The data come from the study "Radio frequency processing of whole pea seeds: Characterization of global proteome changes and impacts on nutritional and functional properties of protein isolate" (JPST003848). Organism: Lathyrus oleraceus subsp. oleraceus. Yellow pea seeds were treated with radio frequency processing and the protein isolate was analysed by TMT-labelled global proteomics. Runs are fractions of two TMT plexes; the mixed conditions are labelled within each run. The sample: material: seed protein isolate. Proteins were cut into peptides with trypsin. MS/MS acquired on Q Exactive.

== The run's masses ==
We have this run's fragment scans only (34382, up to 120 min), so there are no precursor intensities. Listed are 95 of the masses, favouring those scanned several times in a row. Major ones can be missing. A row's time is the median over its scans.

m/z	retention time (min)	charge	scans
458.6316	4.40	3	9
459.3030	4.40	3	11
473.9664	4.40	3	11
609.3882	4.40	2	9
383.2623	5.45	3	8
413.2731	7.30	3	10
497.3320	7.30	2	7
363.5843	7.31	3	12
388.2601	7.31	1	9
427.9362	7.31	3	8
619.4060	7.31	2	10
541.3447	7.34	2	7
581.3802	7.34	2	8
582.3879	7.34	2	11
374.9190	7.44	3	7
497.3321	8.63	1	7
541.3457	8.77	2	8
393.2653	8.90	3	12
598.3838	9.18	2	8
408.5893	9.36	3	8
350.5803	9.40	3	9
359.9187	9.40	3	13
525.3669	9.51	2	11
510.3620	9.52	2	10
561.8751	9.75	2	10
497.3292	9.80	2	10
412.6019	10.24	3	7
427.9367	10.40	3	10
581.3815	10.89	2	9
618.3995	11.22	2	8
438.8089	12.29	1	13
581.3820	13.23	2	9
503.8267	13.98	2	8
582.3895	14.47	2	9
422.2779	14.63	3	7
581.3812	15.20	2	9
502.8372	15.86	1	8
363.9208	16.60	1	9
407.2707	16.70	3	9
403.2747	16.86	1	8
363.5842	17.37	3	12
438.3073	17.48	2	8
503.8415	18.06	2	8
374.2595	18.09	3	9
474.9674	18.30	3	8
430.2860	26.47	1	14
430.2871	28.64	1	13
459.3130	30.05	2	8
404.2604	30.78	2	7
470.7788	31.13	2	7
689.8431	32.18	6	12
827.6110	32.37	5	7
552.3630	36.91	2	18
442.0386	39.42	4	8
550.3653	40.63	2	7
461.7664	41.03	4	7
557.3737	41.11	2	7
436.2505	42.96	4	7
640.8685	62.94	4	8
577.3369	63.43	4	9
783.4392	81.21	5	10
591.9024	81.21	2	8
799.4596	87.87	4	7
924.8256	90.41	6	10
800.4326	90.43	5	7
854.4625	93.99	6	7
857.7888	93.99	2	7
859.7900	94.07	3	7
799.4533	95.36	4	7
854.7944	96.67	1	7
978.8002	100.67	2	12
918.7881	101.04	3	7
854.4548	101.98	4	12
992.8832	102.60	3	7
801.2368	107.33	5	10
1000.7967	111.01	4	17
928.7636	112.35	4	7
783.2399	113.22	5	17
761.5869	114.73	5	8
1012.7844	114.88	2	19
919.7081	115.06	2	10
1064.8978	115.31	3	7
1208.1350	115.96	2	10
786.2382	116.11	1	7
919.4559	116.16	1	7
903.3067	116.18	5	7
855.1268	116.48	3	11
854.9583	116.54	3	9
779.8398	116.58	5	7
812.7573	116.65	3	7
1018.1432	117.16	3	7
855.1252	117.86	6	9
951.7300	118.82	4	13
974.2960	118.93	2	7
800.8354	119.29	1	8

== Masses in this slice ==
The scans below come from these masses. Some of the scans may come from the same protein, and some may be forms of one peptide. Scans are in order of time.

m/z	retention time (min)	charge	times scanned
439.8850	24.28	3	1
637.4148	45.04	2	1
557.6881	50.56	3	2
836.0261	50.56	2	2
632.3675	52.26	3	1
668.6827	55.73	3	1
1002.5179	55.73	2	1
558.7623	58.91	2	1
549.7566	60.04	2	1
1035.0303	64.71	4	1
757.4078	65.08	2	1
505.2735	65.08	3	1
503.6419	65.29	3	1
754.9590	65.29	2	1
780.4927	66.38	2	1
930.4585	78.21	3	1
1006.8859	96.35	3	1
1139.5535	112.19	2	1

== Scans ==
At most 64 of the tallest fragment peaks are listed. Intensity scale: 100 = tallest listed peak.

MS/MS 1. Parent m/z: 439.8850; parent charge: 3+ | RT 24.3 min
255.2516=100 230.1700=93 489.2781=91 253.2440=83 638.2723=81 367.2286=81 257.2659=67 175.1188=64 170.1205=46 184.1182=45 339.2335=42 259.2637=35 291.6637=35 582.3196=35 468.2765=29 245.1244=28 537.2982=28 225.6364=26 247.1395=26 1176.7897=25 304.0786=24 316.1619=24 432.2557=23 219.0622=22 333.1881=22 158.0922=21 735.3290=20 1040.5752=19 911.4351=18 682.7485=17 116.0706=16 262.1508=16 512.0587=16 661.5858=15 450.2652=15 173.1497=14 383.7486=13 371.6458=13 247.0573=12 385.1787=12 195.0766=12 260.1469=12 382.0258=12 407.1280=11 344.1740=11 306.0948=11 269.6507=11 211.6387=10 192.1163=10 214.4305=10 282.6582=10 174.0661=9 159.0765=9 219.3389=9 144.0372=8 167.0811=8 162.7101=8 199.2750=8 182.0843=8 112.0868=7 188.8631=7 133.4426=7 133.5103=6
Proposed peptide: [+229.1629]-HTNPC[+45.9877]GVASR picked at isotope +1 90%
Protein: MGS-like domain-containing protein (KIW84_056180, A0A9D5AKZ2)
Explained peaks:
255.2516=100[n/a] 230.1700=93[cleaved tag] 489.2781=91[y5] 253.2440=83[n/a] 638.2723=81[y6] 367.2286=81[b1] 257.2659=67[n/a] 175.1188=64[y1] 170.1205=46[n/a] 184.1182=45[b1²⁺] 339.2335=42[a1] 259.2637=35[n/a] 291.6637=35[b3²⁺] 582.3196=35[b3] 468.2765=29[b2] 245.1244=28[y2-NH3] 537.2982=28[n/a] 225.6364=26[b2-H2O²⁺] 247.1395=26[n/a] 1176.7897=25[n/a] 304.0786=24[internal PC[+45.9877]G] 316.1619=24[y3-NH3] 432.2557=23[y4] 219.0622=22[internal PC[+45.9877]-CO] 333.1881=22[y3] 158.0922=21[y1-NH3] 735.3290=20[y7] 1040.5752=19[n/a] 911.4351=18[n/a] 682.7485=17[n/a] 116.0706=16[n/a] 262.1508=16[y2] 512.0587=16[n/a] 661.5858=15[n/a] 450.2652=15[b2-H2O] 173.1497=14[n/a] 383.7486=13[n/a] 371.6458=13[n/a] 247.0573=12[internal PC[+45.9877]] 385.1787=12[n/a] 195.0766=12[n/a] 260.1469=12[n/a] 382.0258=12[n/a] 407.1280=11[n/a] 344.1740=11[n/a] 306.0948=11[internal C[+45.9877]GV] 269.6507=11[n/a] 211.6387=10[n/a] 192.1163=10[n/a] 214.4305=10[n/a] 282.6582=10[b3-H2O²⁺] 174.0661=9[n/a] 159.0765=9[internal AS] 219.3389=9[n/a] 144.0372=8[n/a] 167.0811=8[n/a] 162.7101=8[n/a] 199.2750=8[n/a] 182.0843=8[n/a] 112.0868=7[Imm-R-NH3] 188.8631=7[n/a] 133.4426=7[n/a] 133.5103=6[n/a]

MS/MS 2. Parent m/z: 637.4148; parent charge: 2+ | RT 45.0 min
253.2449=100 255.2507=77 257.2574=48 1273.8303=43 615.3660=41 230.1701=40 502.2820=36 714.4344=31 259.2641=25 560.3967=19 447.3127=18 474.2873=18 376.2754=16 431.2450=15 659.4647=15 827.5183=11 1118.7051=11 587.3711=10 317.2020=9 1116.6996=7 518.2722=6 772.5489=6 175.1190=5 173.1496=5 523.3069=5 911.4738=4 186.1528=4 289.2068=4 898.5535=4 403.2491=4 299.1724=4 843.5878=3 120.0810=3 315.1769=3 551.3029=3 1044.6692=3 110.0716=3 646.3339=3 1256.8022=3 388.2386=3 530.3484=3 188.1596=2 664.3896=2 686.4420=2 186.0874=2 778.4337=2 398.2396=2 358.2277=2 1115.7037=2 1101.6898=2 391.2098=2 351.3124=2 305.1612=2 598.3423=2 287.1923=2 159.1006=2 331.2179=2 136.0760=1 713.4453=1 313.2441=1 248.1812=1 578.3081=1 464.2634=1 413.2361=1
Proposed peptide: (tmt)-SNAIVIAK(tmt) 99%
Protein: MGS-like domain-containing protein (KIW84_056180, A0A9D5AKZ2)
Explained peaks:
253.2449=100[n/a] 255.2507=77[n/a] 257.2574=48[n/a] 1273.8303=43[precursor] 615.3660=41[b4] 230.1701=40[cleaved tag] 502.2820=36[b3] 714.4344=31[b5] 259.2641=25[n/a] 560.3967=19[y3] 447.3127=18[y2] 474.2873=18[a3] 376.2754=16[y1] 431.2450=15[b2] 659.4647=15[y4] 827.5183=11[b6] 1118.7051=11[n/a] 587.3711=10[a4] 317.2020=9[b1] 1116.6996=7[n/a] 518.2722=6[n/a] 772.5489=6[y5] 175.1190=5[n/a] 173.1496=5[n/a] 523.3069=5[n/a] 911.4738=4[n/a] 186.1528=4[n/a] 289.2068=4[a1] 898.5535=4[b7] 403.2491=4[a2] 299.1724=4[internal NAI] 843.5878=3[y6] 120.0810=3[n/a] 315.1769=3[n/a] 551.3029=3[n/a] 1044.6692=3[n/a] 110.0716=3[n/a] 646.3339=3[n/a] 1256.8022=3[n/a] 388.2386=3[n/a] 530.3484=3[n/a] 188.1596=2[n/a] 664.3896=2[n/a] 686.4420=2[a5] 186.0874=2[n/a] 778.4337=2[n/a] 398.2396=2[internal NAIV] 358.2277=2[n/a] 1115.7037=2[n/a] 1101.6898=2[n/a] 391.2098=2[n/a] 351.3124=2[n/a] 305.1612=2[n/a] 598.3423=2[b4-NH3] 287.1923=2[n/a] 159.1006=2[n/a] 331.2179=2[n/a] 136.0760=1[n/a] 713.4453=1[n/a] 313.2441=1[n/a] 248.1812=1[n/a] 578.3081=1[n/a] 464.2634=1[n/a] 413.2361=1[b2-H2O]

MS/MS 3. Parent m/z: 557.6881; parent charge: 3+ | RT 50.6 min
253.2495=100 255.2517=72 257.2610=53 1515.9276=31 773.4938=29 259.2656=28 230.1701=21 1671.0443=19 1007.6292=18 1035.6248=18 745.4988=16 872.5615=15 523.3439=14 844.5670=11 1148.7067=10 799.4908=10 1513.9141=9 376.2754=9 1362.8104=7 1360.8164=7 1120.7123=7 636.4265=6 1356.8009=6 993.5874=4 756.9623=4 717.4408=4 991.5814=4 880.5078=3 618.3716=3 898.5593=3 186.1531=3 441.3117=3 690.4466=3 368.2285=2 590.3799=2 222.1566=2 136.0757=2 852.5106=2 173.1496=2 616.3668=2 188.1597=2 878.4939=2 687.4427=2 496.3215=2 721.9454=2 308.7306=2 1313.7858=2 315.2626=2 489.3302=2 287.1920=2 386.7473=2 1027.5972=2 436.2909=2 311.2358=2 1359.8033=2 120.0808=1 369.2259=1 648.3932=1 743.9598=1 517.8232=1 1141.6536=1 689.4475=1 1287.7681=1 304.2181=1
Proposed peptide: (tmt)-GK(tmt)EVYLFK(tmt) 99%
Protein: Albumin-2 (P08688)
Explained peaks:
253.2495=100[n/a] 255.2517=72[n/a] 257.2610=53[n/a] 1515.9276=31[n/a] 773.4938=29[b3] 259.2656=28[n/a] 230.1701=21[cleaved tag] 1671.0443=19[precursor] 1007.6292=18[a5] 1035.6248=18[b5] 745.4988=16[a3] 872.5615=15[b4] 523.3439=14[y2] 844.5670=11[a4] 1148.7067=10[b6] 799.4908=10[y4] 1513.9141=9[n/a] 376.2754=9[y1] 1362.8104=7[n/a] 1360.8164=7[n/a] 1120.7123=7[a6] 636.4265=6[y3] 1356.8009=6[n/a] 993.5874=4[n/a] 756.9623=4[n/a] 717.4408=4[n/a] 991.5814=4[n/a] 880.5078=3[n/a] 618.3716=3[n/a] 898.5593=3[y5] 186.1531=3[n/a] 441.3117=3[n/a] 690.4466=3[n/a] 368.2285=2[n/a] 590.3799=2[n/a] 222.1566=2[n/a] 136.0757=2[Imm-Y] 852.5106=2[n/a] 173.1496=2[n/a] 616.3668=2[n/a] 188.1597=2[n/a] 878.4939=2[n/a] 687.4427=2[n/a] 496.3215=2[n/a] 721.9454=2[n/a] 308.7306=2[n/a] 1313.7858=2[n/a] 315.2626=2[n/a] 489.3302=2[n/a] 287.1920=2[b1] 386.7473=2[n/a] 1027.5972=2[y6] 436.2909=2[n/a] 311.2358=2[n/a] 1359.8033=2[n/a] 120.0808=1[Imm-F] 369.2259=1[n/a] 648.3932=1[b7²⁺] 743.9598=1[n/a] 517.8232=1[n/a] 1141.6536=1[n/a] 689.4475=1[n/a] 1287.7681=1[n/a] 304.2181=1[n/a]

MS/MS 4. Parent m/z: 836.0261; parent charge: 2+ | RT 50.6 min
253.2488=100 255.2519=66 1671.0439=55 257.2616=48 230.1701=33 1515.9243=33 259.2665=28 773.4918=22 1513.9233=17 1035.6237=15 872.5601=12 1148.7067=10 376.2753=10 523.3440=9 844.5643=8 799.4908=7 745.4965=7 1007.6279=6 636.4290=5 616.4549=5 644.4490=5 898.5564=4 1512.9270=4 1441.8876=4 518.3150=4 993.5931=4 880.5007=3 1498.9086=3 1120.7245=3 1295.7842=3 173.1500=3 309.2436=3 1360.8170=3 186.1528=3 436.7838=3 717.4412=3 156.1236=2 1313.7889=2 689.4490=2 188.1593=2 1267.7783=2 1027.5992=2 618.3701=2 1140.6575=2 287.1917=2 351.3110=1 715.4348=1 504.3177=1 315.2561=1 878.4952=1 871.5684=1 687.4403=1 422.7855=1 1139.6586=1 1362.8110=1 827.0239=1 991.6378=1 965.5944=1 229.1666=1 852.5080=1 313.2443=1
The same neutral mass as scan 3, at another charge and at about the same time. Recurring here: that scan's b5, b6, y1, y2, y3, y4, y5 and y6.
Proposed peptide: (tmt)-GK(tmt)EVYLFK(tmt) 99%
Protein: Albumin-2 (P08688)
Explained peaks:
253.2488=100[n/a] 255.2519=66[n/a] 1671.0439=55[precursor] 257.2616=48[n/a] 230.1701=33[cleaved tag] 1515.9243=33[n/a] 259.2665=28[n/a] 773.4918=22[b3] 1513.9233=17[n/a] 1035.6237=15[b5] 872.5601=12[b4] 1148.7067=10[b6] 376.2753=10[y1] 523.3440=9[y2] 844.5643=8[a4] 799.4908=7[y4] 745.4965=7[a3] 1007.6279=6[a5] 636.4290=5[y3] 616.4549=5[a2] 644.4490=5[b2] 898.5564=4[y5] 1512.9270=4[n/a] 1441.8876=4[n/a] 518.3150=4[b5²⁺] 993.5931=4[n/a] 880.5007=3[n/a] 1498.9086=3[n/a] 1120.7245=3[n/a] 1295.7842=3[b7] 173.1500=3[n/a] 309.2436=3[n/a] 1360.8170=3[n/a] 186.1528=3[n/a] 436.7838=3[b4²⁺] 717.4412=3[n/a] 156.1236=2[n/a] 1313.7889=2[n/a] 689.4490=2[n/a] 188.1593=2[n/a] 1267.7783=2[a7] 1027.5992=2[y6] 618.3701=2[n/a] 1140.6575=2[n/a] 287.1917=2[b1] 351.3110=1[n/a] 715.4348=1[n/a] 504.3177=1[n/a] 315.2561=1[n/a] 878.4952=1[n/a] 871.5684=1[n/a] 687.4403=1[n/a] 422.7855=1[n/a] 1139.6586=1[n/a] 1362.8110=1[n/a] 827.0239=1[precursor-H2O²⁺] 991.6378=1[n/a] 965.5944=1[n/a] 229.1666=1[n/a] 852.5080=1[n/a] 313.2443=1[n/a]

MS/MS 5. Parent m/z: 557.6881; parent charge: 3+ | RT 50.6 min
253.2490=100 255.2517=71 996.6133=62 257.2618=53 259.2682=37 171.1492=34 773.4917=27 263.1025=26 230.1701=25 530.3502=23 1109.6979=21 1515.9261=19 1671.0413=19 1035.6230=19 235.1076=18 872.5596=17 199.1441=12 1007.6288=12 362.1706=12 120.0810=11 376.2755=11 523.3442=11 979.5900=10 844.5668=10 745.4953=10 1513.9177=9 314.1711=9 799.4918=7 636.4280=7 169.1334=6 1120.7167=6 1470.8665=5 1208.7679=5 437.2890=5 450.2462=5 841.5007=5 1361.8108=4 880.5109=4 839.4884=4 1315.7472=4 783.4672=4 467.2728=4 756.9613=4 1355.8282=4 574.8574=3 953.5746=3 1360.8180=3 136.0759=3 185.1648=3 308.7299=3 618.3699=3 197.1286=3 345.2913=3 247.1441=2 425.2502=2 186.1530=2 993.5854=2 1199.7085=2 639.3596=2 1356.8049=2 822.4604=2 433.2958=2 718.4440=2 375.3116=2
Same precursor as scan 3 and at about the same time. Recurring here: that scan's b3, b4, b5, y1, y2, y3 and y4.
Proposed peptide: (tmt)-GK(tmt)EVYLFK(tmt) 99%
Protein: Albumin-2 (P08688)
Explained peaks:
253.2490=100[n/a] 255.2517=71[n/a] 996.6133=62[n/a] 257.2618=53[n/a] 259.2682=37[n/a] 171.1492=34[n/a] 773.4917=27[b3] 263.1025=26[n/a] 230.1701=25[cleaved tag] 530.3502=23[n/a] 1109.6979=21[n/a] 1515.9261=19[n/a] 1671.0413=19[precursor] 1035.6230=19[b5] 235.1076=18[n/a] 872.5596=17[b4] 199.1441=12[n/a] 1007.6288=12[a5] 362.1706=12[n/a] 120.0810=11[Imm-F] 376.2755=11[y1] 523.3442=11[y2] 979.5900=10[n/a] 844.5668=10[a4] 745.4953=10[a3] 1513.9177=9[n/a] 314.1711=9[n/a] 799.4918=7[y4] 636.4280=7[y3] 169.1334=6[n/a] 1120.7167=6[n/a] 1470.8665=5[n/a] 1208.7679=5[n/a] 437.2890=5[n/a] 450.2462=5[n/a] 841.5007=5[n/a] 1361.8108=4[n/a] 880.5109=4[n/a] 839.4884=4[n/a] 1315.7472=4[n/a] 783.4672=4[n/a] 467.2728=4[n/a] 756.9613=4[n/a] 1355.8282=4[n/a] 574.8574=3[b6²⁺] 953.5746=3[n/a] 1360.8180=3[n/a] 136.0759=3[Imm-Y] 185.1648=3[n/a] 308.7299=3[n/a] 618.3699=3[n/a] 197.1286=3[n/a] 345.2913=3[n/a] 247.1441=2[n/a] 425.2502=2[n/a] 186.1530=2[n/a] 993.5854=2[n/a] 1199.7085=2[n/a] 639.3596=2[n/a] 1356.8049=2[n/a] 822.4604=2[n/a] 433.2958=2[n/a] 718.4440=2[n/a] 375.3116=2[n/a]

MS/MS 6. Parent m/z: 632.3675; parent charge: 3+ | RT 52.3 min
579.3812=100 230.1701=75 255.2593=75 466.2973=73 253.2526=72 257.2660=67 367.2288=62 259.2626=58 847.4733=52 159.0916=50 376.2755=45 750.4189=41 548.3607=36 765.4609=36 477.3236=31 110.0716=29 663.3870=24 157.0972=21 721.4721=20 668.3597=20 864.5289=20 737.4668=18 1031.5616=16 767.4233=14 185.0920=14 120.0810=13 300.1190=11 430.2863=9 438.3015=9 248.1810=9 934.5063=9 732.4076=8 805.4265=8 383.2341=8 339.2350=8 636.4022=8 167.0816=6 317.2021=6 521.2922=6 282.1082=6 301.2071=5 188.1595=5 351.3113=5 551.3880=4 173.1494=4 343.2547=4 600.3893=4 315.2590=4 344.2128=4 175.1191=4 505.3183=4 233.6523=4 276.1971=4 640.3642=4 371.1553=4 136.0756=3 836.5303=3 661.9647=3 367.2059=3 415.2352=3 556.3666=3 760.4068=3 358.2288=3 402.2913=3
Proposed peptide: (tmt)-HVLWVPSPSDATK(tmt) 99%
Protein: BURP domain-containing protein (KIW84_050223, A0A9D4WKL9)
Explained peaks:
579.3812=100[b3] 230.1701=75[cleaved tag] 255.2593=75[n/a] 466.2973=73[b2] 253.2526=72[n/a] 257.2660=67[n/a] 367.2288=62[b1] 259.2626=58[n/a] 847.4733=52[y6] 159.0916=50[Imm-W] 376.2755=45[y1] 750.4189=41[y5] 548.3607=36[y3] 765.4609=36[b4] 477.3236=31[y2] 110.0716=29[Imm-H] 663.3870=24[y4] 157.0972=21[internal PS-CO] 721.4721=20[n/a] 668.3597=20[n/a] 864.5289=20[b5] 737.4668=18[a4] 1031.5616=16[y8] 767.4233=14[n/a] 185.0920=14[internal PS] 120.0810=13[n/a] 300.1190=11[internal PSD] 430.2863=9[n/a] 438.3015=9[a2] 248.1810=9[n/a] 934.5063=9[y7] 732.4076=8[y5-H2O] 805.4265=8[n/a] 383.2341=8[b4²⁺] 339.2350=8[a1] 636.4022=8[n/a] 167.0816=6[internal PS-H2O] 317.2021=6[n/a] 521.2922=6[n/a] 282.1082=6[internal PSD-H2O] 301.2071=5[n/a] 188.1595=5[n/a] 351.3113=5[n/a] 551.3880=4[a3] 173.1494=4[n/a] 343.2547=4[n/a] 600.3893=4[n/a] 315.2590=4[n/a] 344.2128=4[n/a] 175.1191=4[n/a] 505.3183=4[n/a] 233.6523=4[b2²⁺] 276.1971=4[n/a] 640.3642=4[n/a] 371.1553=4[internal PSDA] 136.0756=3[n/a] 836.5303=3[a5] 661.9647=3[n/a] 367.2059=3[n/a] 415.2352=3[y6-H2O²⁺] 556.3666=3[n/a] 760.4068=3[b12²⁺] 358.2288=3[n/a] 402.2913=3[n/a]

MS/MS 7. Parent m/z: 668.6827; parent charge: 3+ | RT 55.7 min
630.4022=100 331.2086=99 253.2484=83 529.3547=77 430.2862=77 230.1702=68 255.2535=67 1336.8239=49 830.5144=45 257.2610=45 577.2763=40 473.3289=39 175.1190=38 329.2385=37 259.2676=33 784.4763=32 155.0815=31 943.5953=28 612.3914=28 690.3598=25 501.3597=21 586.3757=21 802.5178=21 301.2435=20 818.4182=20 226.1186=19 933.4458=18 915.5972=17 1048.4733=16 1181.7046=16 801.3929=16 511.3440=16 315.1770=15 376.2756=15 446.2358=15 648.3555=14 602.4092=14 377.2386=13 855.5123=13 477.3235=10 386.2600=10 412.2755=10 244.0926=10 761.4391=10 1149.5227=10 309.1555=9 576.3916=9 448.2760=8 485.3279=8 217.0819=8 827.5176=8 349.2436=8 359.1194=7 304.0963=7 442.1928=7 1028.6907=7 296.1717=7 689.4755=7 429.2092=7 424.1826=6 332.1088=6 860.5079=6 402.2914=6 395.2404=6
Proposed peptide: (tmt)-VTVTPGATDDQIMDGVR 99%
Protein: Albumin-2 (P08688)
Explained peaks:
630.4022=100[b4] 331.2086=99[y3] 253.2484=83[n/a] 529.3547=77[b3] 430.2862=77[b2] 230.1702=68[cleaved tag] 255.2535=67[n/a] 1336.8239=49[n/a] 830.5144=45[n/a] 257.2610=45[n/a] 577.2763=40[y5] 473.3289=39[n/a] 175.1190=38[y1] 329.2385=37[b1] 259.2676=33[n/a] 784.4763=32[b6] 155.0815=31[internal PG] 943.5953=28[n/a] 612.3914=28[b4-H2O] 690.3598=25[y6] 501.3597=21[a3] 586.3757=21[n/a] 802.5178=21[n/a] 301.2435=20[a1] 818.4182=20[y7] 226.1186=19[internal PGA] 933.4458=18[y8] 915.5972=17[n/a] 1048.4733=16[y9] 1181.7046=16[n/a] 801.3929=16[y7-NH3] 511.3440=16[b3-H2O] 315.1770=15[n/a] 376.2756=15[n/a] 446.2358=15[y4] 648.3555=14[n/a] 602.4092=14[a4] 377.2386=13[n/a] 855.5123=13[b7] 477.3235=10[n/a] 386.2600=10[n/a] 412.2755=10[b2-H2O] 244.0926=10[internal DQ] 761.4391=10[n/a] 1149.5227=10[y10] 309.1555=9[n/a] 576.3916=9[n/a] 448.2760=8[n/a] 485.3279=8[n/a] 217.0819=8[internal TD] 827.5176=8[a7] 349.2436=8[n/a] 359.1194=7[internal DDQ] 304.0963=7[internal MDG] 442.1928=7[internal PGATD] 1028.6907=7[n/a] 296.1717=7[n/a] 689.4755=7[n/a] 429.2092=7[y4-NH3] 424.1826=6[n/a] 332.1088=6[internal TDD] 860.5079=6[n/a] 402.2914=6[a2] 395.2404=6[n/a]

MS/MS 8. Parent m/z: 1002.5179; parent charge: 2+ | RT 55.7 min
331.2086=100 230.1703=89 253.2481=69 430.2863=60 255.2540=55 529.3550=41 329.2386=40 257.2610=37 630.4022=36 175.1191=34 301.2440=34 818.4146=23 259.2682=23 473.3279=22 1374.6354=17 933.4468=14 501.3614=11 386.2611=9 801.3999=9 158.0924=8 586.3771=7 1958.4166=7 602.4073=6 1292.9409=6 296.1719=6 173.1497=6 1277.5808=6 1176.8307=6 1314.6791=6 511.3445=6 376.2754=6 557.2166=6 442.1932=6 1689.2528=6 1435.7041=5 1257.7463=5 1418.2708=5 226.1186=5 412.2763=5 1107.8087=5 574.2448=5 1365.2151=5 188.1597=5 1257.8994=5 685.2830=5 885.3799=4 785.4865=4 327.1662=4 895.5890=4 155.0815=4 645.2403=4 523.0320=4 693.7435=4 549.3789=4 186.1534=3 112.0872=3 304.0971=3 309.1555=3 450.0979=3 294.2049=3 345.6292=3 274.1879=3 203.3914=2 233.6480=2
The same neutral mass as scan 7, at another charge and at about the same time. Recurring here: scan 7's b1, b2, b3, b4, y1, y3, y7 and y8.
Proposed peptide: (tmt)-VTVTPGATDDQIMDGVR 99%
Protein: Albumin-2 (P08688)
Explained peaks:
331.2086=100[y3] 230.1703=89[cleaved tag] 253.2481=69[n/a] 430.2863=60[b2] 255.2540=55[n/a] 529.3550=41[b3] 329.2386=40[b1] 257.2610=37[n/a] 630.4022=36[b4] 175.1191=34[y1] 301.2440=34[a1] 818.4146=23[y7] 259.2682=23[n/a] 473.3279=22[n/a] 1374.6354=17[y13] 933.4468=14[y8] 501.3614=11[a3] 386.2611=9[n/a] 801.3999=9[y7-NH3] 158.0924=8[y1-NH3] 586.3771=7[n/a] 1958.4166=7[n/a] 602.4073=6[a4] 1292.9409=6[n/a] 296.1719=6[n/a] 173.1497=6[n/a] 1277.5808=6[y12] 1176.8307=6[n/a] 1314.6791=6[b11] 511.3445=6[b3-H2O] 376.2754=6[n/a] 557.2166=6[internal PGATDD] 442.1932=6[internal PGATD] 1689.2528=6[n/a] 1435.7041=5[n/a] 1257.7463=5[n/a] 1418.2708=5[n/a] 226.1186=5[internal PGA] 412.2763=5[b2-H2O] 1107.8087=5[n/a] 574.2448=5[n/a] 1365.2151=5[n/a] 188.1597=5[n/a] 1257.8994=5[n/a] 685.2830=5[n/a] 885.3799=4[n/a] 785.4865=4[n/a] 327.1662=4[internal TPGA] 895.5890=4[n/a] 155.0815=4[internal PG] 645.2403=4[n/a] 523.0320=4[n/a] 693.7435=4[n/a] 549.3789=4[n/a] 186.1534=3[n/a] 112.0872=3[Imm-R-NH3] 304.0971=3[internal MDG] 309.1555=3[n/a] 450.0979=3[n/a] 294.2049=3[n/a] 345.6292=3[n/a] 274.1879=3[y2] 203.3914=2[n/a] 233.6480=2[n/a]

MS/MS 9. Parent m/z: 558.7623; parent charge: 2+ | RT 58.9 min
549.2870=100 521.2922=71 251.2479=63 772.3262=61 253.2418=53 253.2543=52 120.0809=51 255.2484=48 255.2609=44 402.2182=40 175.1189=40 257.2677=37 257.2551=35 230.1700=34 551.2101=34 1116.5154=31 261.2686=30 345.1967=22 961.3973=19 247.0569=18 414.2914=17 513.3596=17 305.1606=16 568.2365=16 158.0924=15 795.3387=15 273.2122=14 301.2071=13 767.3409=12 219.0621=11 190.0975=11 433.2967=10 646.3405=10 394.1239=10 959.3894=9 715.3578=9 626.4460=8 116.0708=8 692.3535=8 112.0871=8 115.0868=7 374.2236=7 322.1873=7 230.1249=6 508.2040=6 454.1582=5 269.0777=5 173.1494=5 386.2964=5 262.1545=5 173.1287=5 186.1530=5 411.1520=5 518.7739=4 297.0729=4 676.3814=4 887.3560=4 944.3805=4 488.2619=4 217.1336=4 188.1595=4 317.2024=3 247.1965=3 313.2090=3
Proposed peptide: [+229.1629]-N[+0.9840]GFPC[+45.9877]FR 90%
Protein: Albumin-2 (P08688)
Explained peaks:
549.2870=100[b3] 521.2922=71[a3] 251.2479=63[n/a] 772.3262=61[y6] 253.2418=53[n/a] 253.2543=52[n/a] 120.0809=51[Imm-F] 255.2484=48[n/a] 255.2609=44[n/a] 402.2182=40[b2] 175.1189=40[y1] 257.2677=37[n/a] 257.2551=35[n/a] 230.1700=34[cleaved tag] 551.2101=34[y4-NH3] 1116.5154=31[precursor] 261.2686=30[n/a] 345.1967=22[b1] 961.3973=19[n/a] 247.0569=18[internal PC[+45.9877]] 414.2914=17[n/a] 513.3596=17[n/a] 305.1606=16[y2-NH3] 568.2365=16[y4] 158.0924=15[y1-NH3] 795.3387=15[b5] 273.2122=14[n/a] 301.2071=13[n/a] 767.3409=12[a5] 219.0621=11[internal PC[+45.9877]-CO] 190.0975=11[n/a] 433.2967=10[n/a] 646.3405=10[b4] 394.1239=10[internal FPC[+45.9877]] 959.3894=9[n/a] 715.3578=9[n/a] 626.4460=8[n/a] 116.0708=8[n/a] 692.3535=8[n/a] 112.0871=8[Imm-R-NH3] 115.0868=7[n/a] 374.2236=7[a2] 322.1873=7[y2] 230.1249=6[n/a] 508.2040=6[n/a] 454.1582=5[y3-NH3] 269.0777=5[internal C[+45.9877]F-CO] 173.1494=5[n/a] 386.2964=5[n/a] 262.1545=5[n/a] 173.1287=5[n/a] 186.1530=5[n/a] 411.1520=5[n/a] 518.7739=4[n/a] 297.0729=4[internal C[+45.9877]F] 676.3814=4[n/a] 887.3560=4[n/a] 944.3805=4[n/a] 488.2619=4[n/a] 217.1336=4[n/a] 188.1595=4[n/a] 317.2024=3[a1] 247.1965=3[n/a] 313.2090=3[n/a]

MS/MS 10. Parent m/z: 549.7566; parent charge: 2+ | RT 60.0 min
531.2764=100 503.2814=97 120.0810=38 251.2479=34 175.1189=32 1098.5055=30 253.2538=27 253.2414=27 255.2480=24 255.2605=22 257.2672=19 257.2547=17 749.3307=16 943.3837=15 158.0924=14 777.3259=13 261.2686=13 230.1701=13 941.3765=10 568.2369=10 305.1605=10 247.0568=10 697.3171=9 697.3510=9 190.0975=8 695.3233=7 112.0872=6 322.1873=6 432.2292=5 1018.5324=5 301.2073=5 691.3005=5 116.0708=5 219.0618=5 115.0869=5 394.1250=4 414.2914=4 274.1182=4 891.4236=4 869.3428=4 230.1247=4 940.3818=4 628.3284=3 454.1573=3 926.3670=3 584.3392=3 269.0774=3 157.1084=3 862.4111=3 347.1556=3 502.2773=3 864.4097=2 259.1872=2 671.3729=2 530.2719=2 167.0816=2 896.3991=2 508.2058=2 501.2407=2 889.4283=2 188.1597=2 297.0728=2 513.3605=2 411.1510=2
Proposed peptide: [+229.1629]-N[-17.0265]GFPC[+45.9877]FR 40%
Protein: Albumin-2 (P08688), if the peptide is right
Explained peaks:
531.2764=100[b3] 503.2814=97[a3] 120.0810=38[Imm-F] 251.2479=34[n/a] 175.1189=32[y1] 1098.5055=30[precursor] 253.2538=27[n/a] 253.2414=27[n/a] 255.2480=24[n/a] 255.2605=22[n/a] 257.2672=19[n/a] 257.2547=17[n/a] 749.3307=16[a5] 943.3837=15[n/a] 158.0924=14[y1-NH3] 777.3259=13[b5] 261.2686=13[n/a] 230.1701=13[cleaved tag] 941.3765=10[n/a] 568.2369=10[y4] 305.1605=10[y2-NH3] 247.0568=10[internal PC[+45.9877]] 697.3171=9[n/a] 697.3510=9[n/a] 190.0975=8[n/a] 695.3233=7[n/a] 112.0872=6[Imm-R-NH3] 322.1873=6[y2] 432.2292=5[n/a] 1018.5324=5[n/a] 301.2073=5[n/a] 691.3005=5[n/a] 116.0708=5[n/a] 219.0618=5[internal PC[+45.9877]-CO] 115.0869=5[n/a] 394.1250=4[internal FPC[+45.9877]] 414.2914=4[n/a] 274.1182=4[n/a] 891.4236=4[n/a] 869.3428=4[n/a] 230.1247=4[n/a] 940.3818=4[n/a] 628.3284=3[b4] 454.1573=3[y3-NH3] 926.3670=3[n/a] 584.3392=3[n/a] 269.0774=3[internal C[+45.9877]F-CO] 157.1084=3[y1-H2O] 862.4111=3[n/a] 347.1556=3[n/a] 502.2773=3[n/a] 864.4097=2[n/a] 259.1872=2[n/a] 671.3729=2[n/a] 530.2719=2[n/a] 167.0816=2[n/a] 896.3991=2[n/a] 508.2058=2[n/a] 501.2407=2[n/a] 889.4283=2[n/a] 188.1597=2[n/a] 297.0728=2[internal C[+45.9877]F] 513.3605=2[n/a] 411.1510=2[n/a]

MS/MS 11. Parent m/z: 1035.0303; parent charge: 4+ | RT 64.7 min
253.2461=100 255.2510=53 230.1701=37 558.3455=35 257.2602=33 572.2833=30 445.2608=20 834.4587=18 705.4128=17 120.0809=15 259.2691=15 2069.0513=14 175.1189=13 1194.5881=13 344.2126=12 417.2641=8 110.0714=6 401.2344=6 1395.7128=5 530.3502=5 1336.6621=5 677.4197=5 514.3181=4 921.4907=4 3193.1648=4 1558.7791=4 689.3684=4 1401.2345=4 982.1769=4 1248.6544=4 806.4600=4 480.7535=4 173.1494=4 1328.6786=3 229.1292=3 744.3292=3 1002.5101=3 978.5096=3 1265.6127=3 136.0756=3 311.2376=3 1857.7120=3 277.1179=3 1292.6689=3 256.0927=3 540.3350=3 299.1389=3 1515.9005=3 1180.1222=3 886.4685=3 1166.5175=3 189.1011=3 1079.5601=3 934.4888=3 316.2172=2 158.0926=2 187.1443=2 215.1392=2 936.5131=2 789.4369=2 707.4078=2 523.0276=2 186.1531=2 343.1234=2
Proposed peptide: (tmt)-NTIFESGTDAAFASHK(tmt)TNEVYFFK(tmt)GDYYAR 99%
Protein: Albumin-2 (P08688)
Explained peaks:
253.2461=100[n/a] 255.2510=53[n/a] 230.1701=37[cleaved tag] 558.3455=35[b3] 257.2602=33[n/a] 572.2833=30[y4] 445.2608=20[b2] 834.4587=18[b5] 705.4128=17[b4] 120.0809=15[Imm-F] 259.2691=15[n/a] 2069.0513=14[precursor²⁺] 175.1189=13[y1] 1194.5881=13[b9] 344.2126=12[b1] 417.2641=8[a2] 110.0714=6[Imm-H] 401.2344=6[n/a] 1395.7128=5[y9] 530.3502=5[a3] 1336.6621=5[b11] 677.4197=5[a4] 514.3181=4[n/a] 921.4907=4[b6] 3193.1648=4[n/a] 1558.7791=4[y10] 689.3684=4[y9-H2O²⁺] 1401.2345=4[y19²⁺] 982.1769=4[n/a] 1248.6544=4[y8] 806.4600=4[a5] 480.7535=4[n/a] 173.1494=4[n/a] 1328.6786=3[n/a] 229.1292=3[y2-NH3] 744.3292=3[y6] 1002.5101=3[n/a] 978.5096=3[b7] 1265.6127=3[b10] 136.0756=3[Imm-Y] 311.2376=3[n/a] 1857.7120=3[n/a] 277.1179=3[internal FE] 1292.6689=3[n/a] 256.0927=3[n/a] 540.3350=3[b3-H2O] 299.1389=3[n/a] 1515.9005=3[n/a] 1180.1222=3[y15²⁺] 886.4685=3[n/a] 1166.5175=3[n/a] 189.1011=3[n/a] 1079.5601=3[b8] 934.4888=3[y19³⁺] 316.2172=2[a1] 158.0926=2[y1-NH3] 187.1443=2[internal TI-CO] 215.1392=2[internal TI] 936.5131=2[n/a] 789.4369=2[n/a] 707.4078=2[n/a] 523.0276=2[n/a] 186.1531=2[n/a] 343.1234=2[n/a]

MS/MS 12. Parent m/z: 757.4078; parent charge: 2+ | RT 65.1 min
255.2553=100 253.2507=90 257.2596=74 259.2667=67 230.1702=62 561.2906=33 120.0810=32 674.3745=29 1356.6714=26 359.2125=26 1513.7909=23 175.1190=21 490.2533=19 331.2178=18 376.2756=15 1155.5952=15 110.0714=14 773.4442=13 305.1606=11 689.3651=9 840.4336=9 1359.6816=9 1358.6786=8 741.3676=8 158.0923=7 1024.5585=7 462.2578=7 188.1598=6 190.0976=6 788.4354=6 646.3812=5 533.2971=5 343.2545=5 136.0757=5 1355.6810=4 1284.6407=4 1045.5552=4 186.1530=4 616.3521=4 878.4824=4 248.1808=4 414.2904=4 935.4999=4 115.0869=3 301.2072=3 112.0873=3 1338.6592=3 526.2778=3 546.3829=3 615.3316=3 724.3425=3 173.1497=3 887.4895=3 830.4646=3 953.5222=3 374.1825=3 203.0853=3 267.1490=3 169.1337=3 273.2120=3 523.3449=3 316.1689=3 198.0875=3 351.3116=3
Proposed peptide: (tmt)-EMAIVGGTGFFR 99%
Protein: Dirigent protein (KIW84_055998, A0A9D5AKH9)
Explained peaks:
255.2553=100[n/a] 253.2507=90[n/a] 257.2596=74[n/a] 259.2667=67[n/a] 230.1702=62[cleaved tag] 561.2906=33[b3] 120.0810=32[Imm-F] 674.3745=29[b4] 1356.6714=26[n/a] 359.2125=26[b1] 1513.7909=23[n/a] 175.1190=21[y1] 490.2533=19[b2] 331.2178=18[a1] 376.2756=15[n/a] 1155.5952=15[y11] 110.0714=14[n/a] 773.4442=13[b5] 305.1606=11[y2-NH3] 689.3651=9[n/a] 840.4336=9[y8] 1359.6816=9[n/a] 1358.6786=8[n/a] 741.3676=8[y7] 158.0923=7[y1-NH3] 1024.5585=7[y10] 462.2578=7[a2] 188.1598=6[n/a] 190.0976=6[n/a] 788.4354=6[n/a] 646.3812=5[a4] 533.2971=5[a3] 343.2545=5[n/a] 136.0757=5[n/a] 1355.6810=4[n/a] 1284.6407=4[n/a] 1045.5552=4[b9] 186.1530=4[n/a] 616.3521=4[n/a] 878.4824=4[n/a] 248.1808=4[n/a] 414.2904=4[n/a] 935.4999=4[n/a] 115.0869=3[n/a] 301.2072=3[n/a] 112.0873=3[Imm-R-NH3] 1338.6592=3[n/a] 526.2778=3[y4] 546.3829=3[n/a] 615.3316=3[n/a] 724.3425=3[y7-NH3] 173.1497=3[n/a] 887.4895=3[b7] 830.4646=3[b6] 953.5222=3[y9] 374.1825=3[n/a] 203.0853=3[n/a] 267.1490=3[n/a] 169.1337=3[n/a] 273.2120=3[n/a] 523.3449=3[n/a] 316.1689=3[internal MAI] 198.0875=3[n/a] 351.3116=3[n/a]

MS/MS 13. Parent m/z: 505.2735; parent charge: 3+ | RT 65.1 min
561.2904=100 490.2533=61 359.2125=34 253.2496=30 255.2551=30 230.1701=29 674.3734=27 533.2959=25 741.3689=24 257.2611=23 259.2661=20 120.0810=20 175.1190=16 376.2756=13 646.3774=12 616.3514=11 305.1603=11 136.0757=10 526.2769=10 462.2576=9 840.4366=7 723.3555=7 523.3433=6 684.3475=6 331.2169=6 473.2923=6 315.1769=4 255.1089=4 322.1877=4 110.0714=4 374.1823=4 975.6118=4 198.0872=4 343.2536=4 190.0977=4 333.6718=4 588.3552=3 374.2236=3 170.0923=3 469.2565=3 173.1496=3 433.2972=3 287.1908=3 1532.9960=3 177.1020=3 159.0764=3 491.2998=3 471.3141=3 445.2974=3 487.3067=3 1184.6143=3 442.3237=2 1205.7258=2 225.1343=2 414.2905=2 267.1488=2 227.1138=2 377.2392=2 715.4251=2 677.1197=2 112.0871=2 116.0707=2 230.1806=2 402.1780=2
Same neutral mass as scan 12, in a different charge state and at about the same time. Shared peaks include that scan's b1, b2, b3, b4, y1, y4, y7 and y8.
Proposed peptide: (tmt)-EMAIVGGTGFFR 99%
Protein: Dirigent protein (KIW84_055998, A0A9D5AKH9)
Explained peaks:
561.2904=100[b3] 490.2533=61[b2] 359.2125=34[b1] 253.2496=30[n/a] 255.2551=30[n/a] 230.1701=29[cleaved tag] 674.3734=27[b4] 533.2959=25[a3] 741.3689=24[y7] 257.2611=23[n/a] 259.2661=20[n/a] 120.0810=20[Imm-F] 175.1190=16[y1] 376.2756=13[n/a] 646.3774=12[a4] 616.3514=11[n/a] 305.1603=11[y2-NH3] 136.0757=10[n/a] 526.2769=10[y4] 462.2576=9[a2] 840.4366=7[y8] 723.3555=7[y7-H2O] 523.3433=6[n/a] 684.3475=6[y6] 331.2169=6[a1] 473.2923=6[n/a] 315.1769=4[n/a] 255.1089=4[n/a] 322.1877=4[y2] 110.0714=4[n/a] 374.1823=4[n/a] 975.6118=4[n/a] 198.0872=4[n/a] 343.2536=4[n/a] 190.0977=4[n/a] 333.6718=4[y6-H2O²⁺] 588.3552=3[n/a] 374.2236=3[n/a] 170.0923=3[n/a] 469.2565=3[y3] 173.1496=3[n/a] 433.2972=3[n/a] 287.1908=3[n/a] 1532.9960=3[n/a] 177.1020=3[n/a] 159.0764=3[internal GT] 491.2998=3[n/a] 471.3141=3[n/a] 445.2974=3[n/a] 487.3067=3[n/a] 1184.6143=3[n/a] 442.3237=2[n/a] 1205.7258=2[n/a] 225.1343=2[n/a] 414.2905=2[n/a] 267.1488=2[n/a] 227.1138=2[n/a] 377.2392=2[n/a] 715.4251=2[n/a] 677.1197=2[n/a] 112.0871=2[Imm-R-NH3] 116.0707=2[n/a] 230.1806=2[n/a] 402.1780=2[n/a]

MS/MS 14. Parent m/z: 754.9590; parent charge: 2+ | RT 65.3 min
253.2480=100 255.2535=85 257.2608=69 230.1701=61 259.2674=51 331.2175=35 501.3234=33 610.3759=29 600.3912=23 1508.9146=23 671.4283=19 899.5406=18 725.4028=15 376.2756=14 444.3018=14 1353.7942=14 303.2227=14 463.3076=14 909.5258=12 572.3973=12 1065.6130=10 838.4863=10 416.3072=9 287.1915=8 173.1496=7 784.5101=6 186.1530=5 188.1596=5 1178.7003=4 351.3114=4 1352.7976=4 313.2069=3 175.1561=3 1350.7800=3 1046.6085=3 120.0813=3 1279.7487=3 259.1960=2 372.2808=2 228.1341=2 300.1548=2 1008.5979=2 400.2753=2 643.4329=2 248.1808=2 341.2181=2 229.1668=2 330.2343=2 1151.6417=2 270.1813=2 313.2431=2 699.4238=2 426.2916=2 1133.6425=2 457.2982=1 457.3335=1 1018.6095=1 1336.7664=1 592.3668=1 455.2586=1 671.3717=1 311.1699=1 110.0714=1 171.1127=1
Proposed peptide: (tmt)-TIGVALDFSK(tmt) 99%
Protein: UspA domain-containing protein (KIW84_076603, A0A9D5A1D2)
Explained peaks:
253.2480=100[n/a] 255.2535=85[n/a] 257.2608=69[n/a] 230.1701=61[cleaved tag] 259.2674=51[n/a] 331.2175=35[b1] 501.3234=33[b3] 610.3759=29[y3] 600.3912=23[b4] 1508.9146=23[precursor] 671.4283=19[b5] 899.5406=18[b7] 725.4028=15[y4] 376.2756=14[y1] 444.3018=14[b2] 1353.7942=14[n/a] 303.2227=14[a1] 463.3076=14[y2] 909.5258=12[y6] 572.3973=12[a4] 1065.6130=10[y8] 838.4863=10[y5] 416.3072=9[a2] 287.1915=8[n/a] 173.1496=7[n/a] 784.5101=6[b6] 186.1530=5[n/a] 188.1596=5[n/a] 1178.7003=4[y9] 351.3114=4[n/a] 1352.7976=4[n/a] 313.2069=3[n/a] 175.1561=3[n/a] 1350.7800=3[n/a] 1046.6085=3[b8] 120.0813=3[Imm-F] 1279.7487=3[n/a] 259.1960=2[n/a] 372.2808=2[n/a] 228.1341=2[internal GVA] 300.1548=2[internal ALD] 1008.5979=2[y7] 400.2753=2[n/a] 643.4329=2[a5] 248.1808=2[n/a] 341.2181=2[internal IGVA] 229.1668=2[n/a] 330.2343=2[n/a] 1151.6417=2[n/a] 270.1813=2[internal IGV] 313.2431=2[n/a] 699.4238=2[n/a] 426.2916=2[b2-H2O] 1133.6425=2[b9] 457.2982=1[n/a] 457.3335=1[n/a] 1018.6095=1[a8] 1336.7664=1[n/a] 592.3668=1[y3-H2O] 455.2586=1[n/a] 671.3717=1[n/a] 311.1699=1[n/a] 110.0714=1[n/a] 171.1127=1[n/a]

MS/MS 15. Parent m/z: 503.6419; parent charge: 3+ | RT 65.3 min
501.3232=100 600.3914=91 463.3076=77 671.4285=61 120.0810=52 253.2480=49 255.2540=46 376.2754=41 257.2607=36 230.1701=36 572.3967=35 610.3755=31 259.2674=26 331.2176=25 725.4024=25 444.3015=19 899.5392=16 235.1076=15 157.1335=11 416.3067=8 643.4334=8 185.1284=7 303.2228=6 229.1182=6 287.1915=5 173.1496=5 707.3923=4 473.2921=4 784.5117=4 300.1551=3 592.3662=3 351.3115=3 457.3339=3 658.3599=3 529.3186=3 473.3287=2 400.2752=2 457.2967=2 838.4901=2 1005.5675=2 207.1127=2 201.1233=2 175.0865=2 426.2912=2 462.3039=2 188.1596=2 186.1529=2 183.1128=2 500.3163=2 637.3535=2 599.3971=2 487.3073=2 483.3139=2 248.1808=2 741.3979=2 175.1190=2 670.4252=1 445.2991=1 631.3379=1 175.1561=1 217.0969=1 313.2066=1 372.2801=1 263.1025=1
Same neutral mass as scan 14, in a different charge state and at about the same time. Shared peaks include scan 14's b5, b6, b7, y1, y2, y3, y4 and y5.
Proposed peptide: (tmt)-TIGVALDFSK(tmt) 99%
Protein: UspA domain-containing protein (KIW84_076603, A0A9D5A1D2)
Explained peaks:
501.3232=100[b3] 600.3914=91[b4] 463.3076=77[y2] 671.4285=61[b5] 120.0810=52[Imm-F] 253.2480=49[n/a] 255.2540=46[n/a] 376.2754=41[y1] 257.2607=36[n/a] 230.1701=36[cleaved tag] 572.3967=35[a4] 610.3755=31[y3] 259.2674=26[n/a] 331.2176=25[b1] 725.4024=25[y4] 444.3015=19[b2] 899.5392=16[b7] 235.1076=15[internal FS] 157.1335=11[internal AL-CO] 416.3067=8[a2] 643.4334=8[a5] 185.1284=7[internal AL] 303.2228=6[a1] 229.1182=6[internal LD] 287.1915=5[n/a] 173.1496=5[n/a] 707.3923=4[y4-H2O] 473.2921=4[n/a] 784.5117=4[b6] 300.1551=3[internal ALD] 592.3662=3[y3-H2O] 351.3115=3[n/a] 457.3339=3[n/a] 658.3599=3[n/a] 529.3186=3[n/a] 473.3287=2[a3] 400.2752=2[n/a] 457.2967=2[n/a] 838.4901=2[y5] 1005.5675=2[n/a] 207.1127=2[internal FS-CO] 201.1233=2[internal LD-CO] 175.0865=2[n/a] 426.2912=2[b2-H2O] 462.3039=2[n/a] 188.1596=2[n/a] 186.1529=2[n/a] 183.1128=2[n/a] 500.3163=2[n/a] 637.3535=2[n/a] 599.3971=2[n/a] 487.3073=2[n/a] 483.3139=2[b3-H2O] 248.1808=2[n/a] 741.3979=2[n/a] 175.1190=2[n/a] 670.4252=1[n/a] 445.2991=1[y2-H2O] 631.3379=1[n/a] 175.1561=1[n/a] 217.0969=1[internal FS-H2O] 313.2066=1[n/a] 372.2801=1[n/a] 263.1025=1[internal DF]

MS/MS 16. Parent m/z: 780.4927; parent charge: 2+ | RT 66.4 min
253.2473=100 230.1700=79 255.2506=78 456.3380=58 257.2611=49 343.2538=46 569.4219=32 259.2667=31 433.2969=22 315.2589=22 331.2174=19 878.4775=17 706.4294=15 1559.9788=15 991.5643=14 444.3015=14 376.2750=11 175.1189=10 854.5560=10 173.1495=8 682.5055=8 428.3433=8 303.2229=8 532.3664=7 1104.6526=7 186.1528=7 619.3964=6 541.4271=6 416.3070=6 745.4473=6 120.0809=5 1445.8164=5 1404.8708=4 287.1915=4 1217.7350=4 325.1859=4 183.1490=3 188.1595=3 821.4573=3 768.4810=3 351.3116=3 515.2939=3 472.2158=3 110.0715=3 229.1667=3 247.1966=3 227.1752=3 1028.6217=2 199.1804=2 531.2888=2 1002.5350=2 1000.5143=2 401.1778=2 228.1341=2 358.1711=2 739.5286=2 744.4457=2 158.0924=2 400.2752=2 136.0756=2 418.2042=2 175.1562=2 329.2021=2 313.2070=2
Proposed peptide: (tmt)-LLIIGDSSVGK(tmt) 99%
Protein: GTP-binding protein (KIW84_015915, Q08152)
Explained peaks:
253.2473=100[n/a] 230.1700=79[cleaved tag] 255.2506=78[n/a] 456.3380=58[b2] 257.2611=49[n/a] 343.2538=46[b1] 569.4219=32[b3] 259.2667=31[n/a] 433.2969=22[y2] 315.2589=22[a1] 331.2174=19[n/a] 878.4775=17[y7] 706.4294=15[y5] 1559.9788=15[precursor] 991.5643=14[y8] 444.3015=14[n/a] 376.2750=11[y1] 175.1189=10[n/a] 854.5560=10[b6] 173.1495=8[n/a] 682.5055=8[b4] 428.3433=8[a2] 303.2229=8[n/a] 532.3664=7[y3] 1104.6526=7[y9] 186.1528=7[n/a] 619.3964=6[y4] 541.4271=6[a3] 416.3070=6[n/a] 745.4473=6[n/a] 120.0809=5[n/a] 1445.8164=5[n/a] 1404.8708=4[n/a] 287.1915=4[n/a] 1217.7350=4[y10] 325.1859=4[n/a] 183.1490=3[n/a] 188.1595=3[n/a] 821.4573=3[y6] 768.4810=3[n/a] 351.3116=3[n/a] 515.2939=3[n/a] 472.2158=3[n/a] 110.0715=3[n/a] 229.1667=3[n/a] 247.1966=3[n/a] 227.1752=3[n/a] 1028.6217=2[b8] 199.1804=2[n/a] 531.2888=2[n/a] 1002.5350=2[n/a] 1000.5143=2[n/a] 401.1778=2[n/a] 228.1341=2[n/a] 358.1711=2[n/a] 739.5286=2[b5] 744.4457=2[n/a] 158.0924=2[n/a] 400.2752=2[n/a] 136.0756=2[n/a] 418.2042=2[n/a] 175.1562=2[n/a] 329.2021=2[n/a] 313.2070=2[n/a]

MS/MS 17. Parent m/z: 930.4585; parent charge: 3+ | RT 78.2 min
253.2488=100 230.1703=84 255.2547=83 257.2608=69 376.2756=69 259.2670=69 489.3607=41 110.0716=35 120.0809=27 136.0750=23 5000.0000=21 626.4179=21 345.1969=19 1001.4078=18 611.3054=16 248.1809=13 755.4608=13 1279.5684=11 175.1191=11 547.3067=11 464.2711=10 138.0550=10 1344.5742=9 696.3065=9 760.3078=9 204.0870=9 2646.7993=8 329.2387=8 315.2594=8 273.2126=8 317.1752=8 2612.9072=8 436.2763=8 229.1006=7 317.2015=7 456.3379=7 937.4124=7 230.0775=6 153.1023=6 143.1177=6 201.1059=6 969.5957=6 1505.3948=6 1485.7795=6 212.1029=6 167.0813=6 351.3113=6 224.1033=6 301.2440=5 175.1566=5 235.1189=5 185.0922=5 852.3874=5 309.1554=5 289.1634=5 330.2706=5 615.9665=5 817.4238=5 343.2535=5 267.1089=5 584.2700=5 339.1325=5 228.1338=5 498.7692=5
Proposed peptide: [+229.1629]-SFM[+15.9949]C[+45.9877]PSGINDFPMTTIEHIK[+229.1629] picked at isotope +1 85%; [+229.1629]-SFM[+15.9949]C[+45.9877]PSGIN[+0.9840]DFPMTTIEHIK[+229.1629] 5%
Either deamidation, or the instrument picked a heavier isotope.
Protein: allantoinase (KIW84_015483, A0A9D5H0T8)
Explained peaks (first sequence):
253.2488=100[n/a] 230.1703=84[cleaved tag] 255.2547=83[n/a] 257.2608=69[n/a] 376.2756=69[y1] 259.2670=69[n/a] 489.3607=41[y2] 110.0716=35[Imm-H] 120.0809=27[Imm-F] 136.0750=23[n/a] 5000.0000=21[n/a] 626.4179=21[y3] 345.1969=19[n/a] 1001.4078=18[b7] 611.3054=16[b3] 248.1809=13[n/a] 755.4608=13[y4] 1279.5684=11[b10-CH4SO] 175.1191=11[n/a] 547.3067=11[b3-CH4SO] 464.2711=10[b2] 138.0550=10[n/a] 1344.5742=9[n/a] 696.3065=9[b4-CH4SO] 760.3078=9[b4] 204.0870=9[n/a] 2646.7993=8[n/a] 329.2387=8[n/a] 315.2594=8[n/a] 273.2126=8[n/a] 317.1752=8[n/a] 2612.9072=8[n/a] 436.2763=8[a2] 229.1006=7[n/a] 317.2015=7[b1] 456.3379=7[n/a] 937.4124=7[b7-CH4SO] 230.0775=6[n/a] 153.1023=6[n/a] 143.1177=6[n/a] 201.1059=6[n/a] 969.5957=6[y6] 1505.3948=6[n/a] 1485.7795=6[n/a] 212.1029=6[n/a] 167.0813=6[n/a] 351.3113=6[n/a] 224.1033=6[n/a] 301.2440=5[n/a] 175.1566=5[n/a] 235.1189=5[n/a] 185.0922=5[n/a] 852.3874=5[n/a] 309.1554=5[n/a] 289.1634=5[n/a] 330.2706=5[n/a] 615.9665=5[n/a] 817.4238=5[n/a] 343.2535=5[n/a] 267.1089=5[n/a] 584.2700=5[internal PSGIND] 339.1325=5[n/a] 228.1338=5[n/a] 498.7692=5[n/a]

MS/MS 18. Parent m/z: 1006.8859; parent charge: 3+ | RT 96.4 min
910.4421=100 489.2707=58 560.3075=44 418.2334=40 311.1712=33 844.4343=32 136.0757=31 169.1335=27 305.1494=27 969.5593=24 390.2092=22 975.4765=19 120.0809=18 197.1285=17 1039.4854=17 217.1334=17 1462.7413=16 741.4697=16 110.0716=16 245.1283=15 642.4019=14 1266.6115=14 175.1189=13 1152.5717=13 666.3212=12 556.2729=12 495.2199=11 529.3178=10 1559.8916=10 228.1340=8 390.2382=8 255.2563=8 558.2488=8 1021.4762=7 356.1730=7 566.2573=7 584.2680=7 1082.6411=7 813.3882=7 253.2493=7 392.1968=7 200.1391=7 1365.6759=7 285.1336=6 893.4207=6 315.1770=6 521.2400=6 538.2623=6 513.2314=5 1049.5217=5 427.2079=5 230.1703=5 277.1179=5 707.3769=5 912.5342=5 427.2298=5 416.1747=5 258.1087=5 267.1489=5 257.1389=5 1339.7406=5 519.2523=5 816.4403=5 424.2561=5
Proposed peptide: (tmt)-DLALVGNGLQELGFTIVSTGGTASALER 90%
Protein: MGS-like domain-containing protein (KIW84_056180, A0A9D5AKZ2)
Explained peaks:
910.4421=100[n/a] 489.2707=58[n/a] 560.3075=44[n/a] 418.2334=40[n/a] 311.1712=33[n/a] 844.4343=32[n/a] 136.0757=31[n/a] 169.1335=27[n/a] 305.1494=27[n/a] 969.5593=24[b8] 390.2092=22[n/a] 975.4765=19[n/a] 120.0809=18[Imm-F] 197.1285=17[n/a] 1039.4854=17[n/a] 217.1334=17[n/a] 1462.7413=16[n/a] 741.4697=16[b5] 110.0716=16[n/a] 245.1283=15[n/a] 642.4019=14[b4] 1266.6115=14[n/a] 175.1189=13[y1] 1152.5717=13[n/a] 666.3212=12[n/a] 556.2729=12[n/a] 495.2199=11[n/a] 529.3178=10[b3] 1559.8916=10[n/a] 228.1340=8[n/a] 390.2382=8[n/a] 255.2563=8[n/a] 558.2488=8[n/a] 1021.4762=7[n/a] 356.1730=7[n/a] 566.2573=7[n/a] 584.2680=7[n/a] 1082.6411=7[b9] 813.3882=7[n/a] 253.2493=7[n/a] 392.1968=7[n/a] 200.1391=7[n/a] 1365.6759=7[n/a] 285.1336=6[n/a] 893.4207=6[n/a] 315.1770=6[n/a] 521.2400=6[n/a] 538.2623=6[n/a] 513.2314=5[n/a] 1049.5217=5[y11] 427.2079=5[n/a] 230.1703=5[cleaved tag] 277.1179=5[n/a] 707.3769=5[n/a] 912.5342=5[b7] 427.2298=5[n/a] 416.1747=5[n/a] 258.1087=5[n/a] 267.1489=5[n/a] 257.1389=5[n/a] 1339.7406=5[b11] 519.2523=5[n/a] 816.4403=5[n/a] 424.2561=5[n/a]

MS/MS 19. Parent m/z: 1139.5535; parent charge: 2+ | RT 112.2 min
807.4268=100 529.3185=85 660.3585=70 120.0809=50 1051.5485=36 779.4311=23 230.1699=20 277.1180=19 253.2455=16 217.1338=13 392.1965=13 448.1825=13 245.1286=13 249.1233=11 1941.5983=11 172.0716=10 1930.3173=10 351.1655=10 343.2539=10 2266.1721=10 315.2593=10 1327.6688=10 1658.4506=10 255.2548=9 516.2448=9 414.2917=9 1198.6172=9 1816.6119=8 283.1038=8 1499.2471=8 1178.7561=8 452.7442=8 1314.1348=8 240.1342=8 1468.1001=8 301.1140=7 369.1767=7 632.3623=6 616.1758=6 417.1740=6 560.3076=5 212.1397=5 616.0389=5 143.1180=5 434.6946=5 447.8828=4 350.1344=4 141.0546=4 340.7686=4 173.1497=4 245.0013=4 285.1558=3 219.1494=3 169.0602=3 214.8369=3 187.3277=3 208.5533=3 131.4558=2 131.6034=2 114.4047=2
Proposed peptide: (tmt)-IADMFPFFEGTVFENGID 90%
Protein: Albumin-2 (P08688)
Explained peaks:
807.4268=100[b5] 529.3185=85[b3] 660.3585=70[b4] 120.0809=50[Imm-F] 1051.5485=36[b7] 779.4311=23[a5] 230.1699=20[cleaved tag] 277.1180=19[internal FE] 253.2455=16[n/a] 217.1338=13[internal FP-CO] 392.1965=13[internal FPF] 448.1825=13[internal FENG] 245.1286=13[internal FP] 249.1233=11[internal FE-CO] 1941.5983=11[n/a] 172.0716=10[internal NG] 1930.3173=10[n/a] 351.1655=10[n/a] 343.2539=10[b1] 2266.1721=10[n/a] 315.2593=10[a1] 1327.6688=10[b9] 1658.4506=10[n/a] 255.2548=9[n/a] 516.2448=9[n/a] 414.2917=9[b2] 1198.6172=9[b8] 1816.6119=8[n/a] 283.1038=8[internal ENG-H2O] 1499.2471=8[n/a] 1178.7561=8[n/a] 452.7442=8[n/a] 1314.1348=8[n/a] 240.1342=8[n/a] 1468.1001=8[n/a] 301.1140=7[internal ENG] 369.1767=7[n/a] 632.3623=6[a4] 616.1758=6[n/a] 417.1740=6[n/a] 560.3076=5[n/a] 212.1397=5[n/a] 616.0389=5[n/a] 143.1180=5[n/a] 434.6946=5[n/a] 447.8828=4[n/a] 350.1344=4[n/a] 141.0546=4[n/a] 340.7686=4[n/a] 173.1497=4[n/a] 245.0013=4[n/a] 285.1558=3[internal NGI] 219.1494=3[n/a] 169.0602=3[n/a] 214.8369=3[n/a] 187.3277=3[n/a] 208.5533=3[n/a] 131.4558=2[n/a] 131.6034=2[n/a] 114.4047=2[n/a]

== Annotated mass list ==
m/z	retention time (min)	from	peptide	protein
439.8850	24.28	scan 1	[+229.1629]-HTNPC[+45.9877]GVASR picked at isotope +1	MGS-like domain-containing protein (A0A9D5AKZ2)
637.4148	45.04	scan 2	(tmt)-SNAIVIAK(tmt)	MGS-like domain-containing protein (A0A9D5AKZ2)
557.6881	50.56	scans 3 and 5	(tmt)-GK(tmt)EVYLFK(tmt)	Albumin-2 (P08688)
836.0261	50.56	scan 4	(tmt)-GK(tmt)EVYLFK(tmt)	Albumin-2 (P08688)
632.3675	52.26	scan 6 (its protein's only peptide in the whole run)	(tmt)-HVLWVPSPSDATK(tmt)	BURP domain-containing protein (A0A9D4WKL9) (rests on one peptide)
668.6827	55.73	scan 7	(tmt)-VTVTPGATDDQIMDGVR	Albumin-2 (P08688)
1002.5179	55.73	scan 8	(tmt)-VTVTPGATDDQIMDGVR	Albumin-2 (P08688)
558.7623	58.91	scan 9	[+229.1629]-N[+0.9840]GFPC[+45.9877]FR	Albumin-2 (P08688)
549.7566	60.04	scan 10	[+229.1629]-N[-17.0265]GFPC[+45.9877]FR (only a guess)	Albumin-2 (P08688), if the peptide is right
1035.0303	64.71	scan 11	(tmt)-NTIFESGTDAAFASHK(tmt)TNEVYFFK(tmt)GDYYAR	Albumin-2 (P08688)
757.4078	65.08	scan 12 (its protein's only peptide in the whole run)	(tmt)-EMAIVGGTGFFR	Dirigent protein (A0A9D5AKH9) (rests on one peptide)
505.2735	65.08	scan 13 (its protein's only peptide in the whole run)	(tmt)-EMAIVGGTGFFR	Dirigent protein (A0A9D5AKH9) (rests on one peptide)
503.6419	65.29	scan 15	(tmt)-TIGVALDFSK(tmt)	UspA domain-containing protein (A0A9D5A1D2)
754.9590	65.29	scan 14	(tmt)-TIGVALDFSK(tmt)	UspA domain-containing protein (A0A9D5A1D2)
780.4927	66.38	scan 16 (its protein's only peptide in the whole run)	(tmt)-LLIIGDSSVGK(tmt)	GTP-binding protein (Q08152) (rests on one peptide)
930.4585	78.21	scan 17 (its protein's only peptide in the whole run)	[+229.1629]-SFM[+15.9949]C[+45.9877]PSGINDFPMTTIEHIK[+229.1629] picked at isotope +1	allantoinase (A0A9D5H0T8) (rests on one peptide)
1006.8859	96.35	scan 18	(tmt)-DLALVGNGLQELGFTIVSTGGTASALER	MGS-like domain-containing protein (A0A9D5AKZ2)
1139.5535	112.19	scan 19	(tmt)-IADMFPFFEGTVFENGID	Albumin-2 (P08688)

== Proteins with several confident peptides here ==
- Scans 1, 2 and 18: 3 peptides of MGS-like domain-containing protein (KIW84_056180, A0A9D5AKZ2). These scans cover residues 91-118, 354-363 and 503-510 of its 602 residues.
- Scans 3, 4, 5, 7, 8, 9, 11 and 19: 5 peptides of Albumin-2 (P08688). These scans cover residues 105-122, 130-137 and 161-214 of its 231 residues. Scan 10 may belong here too.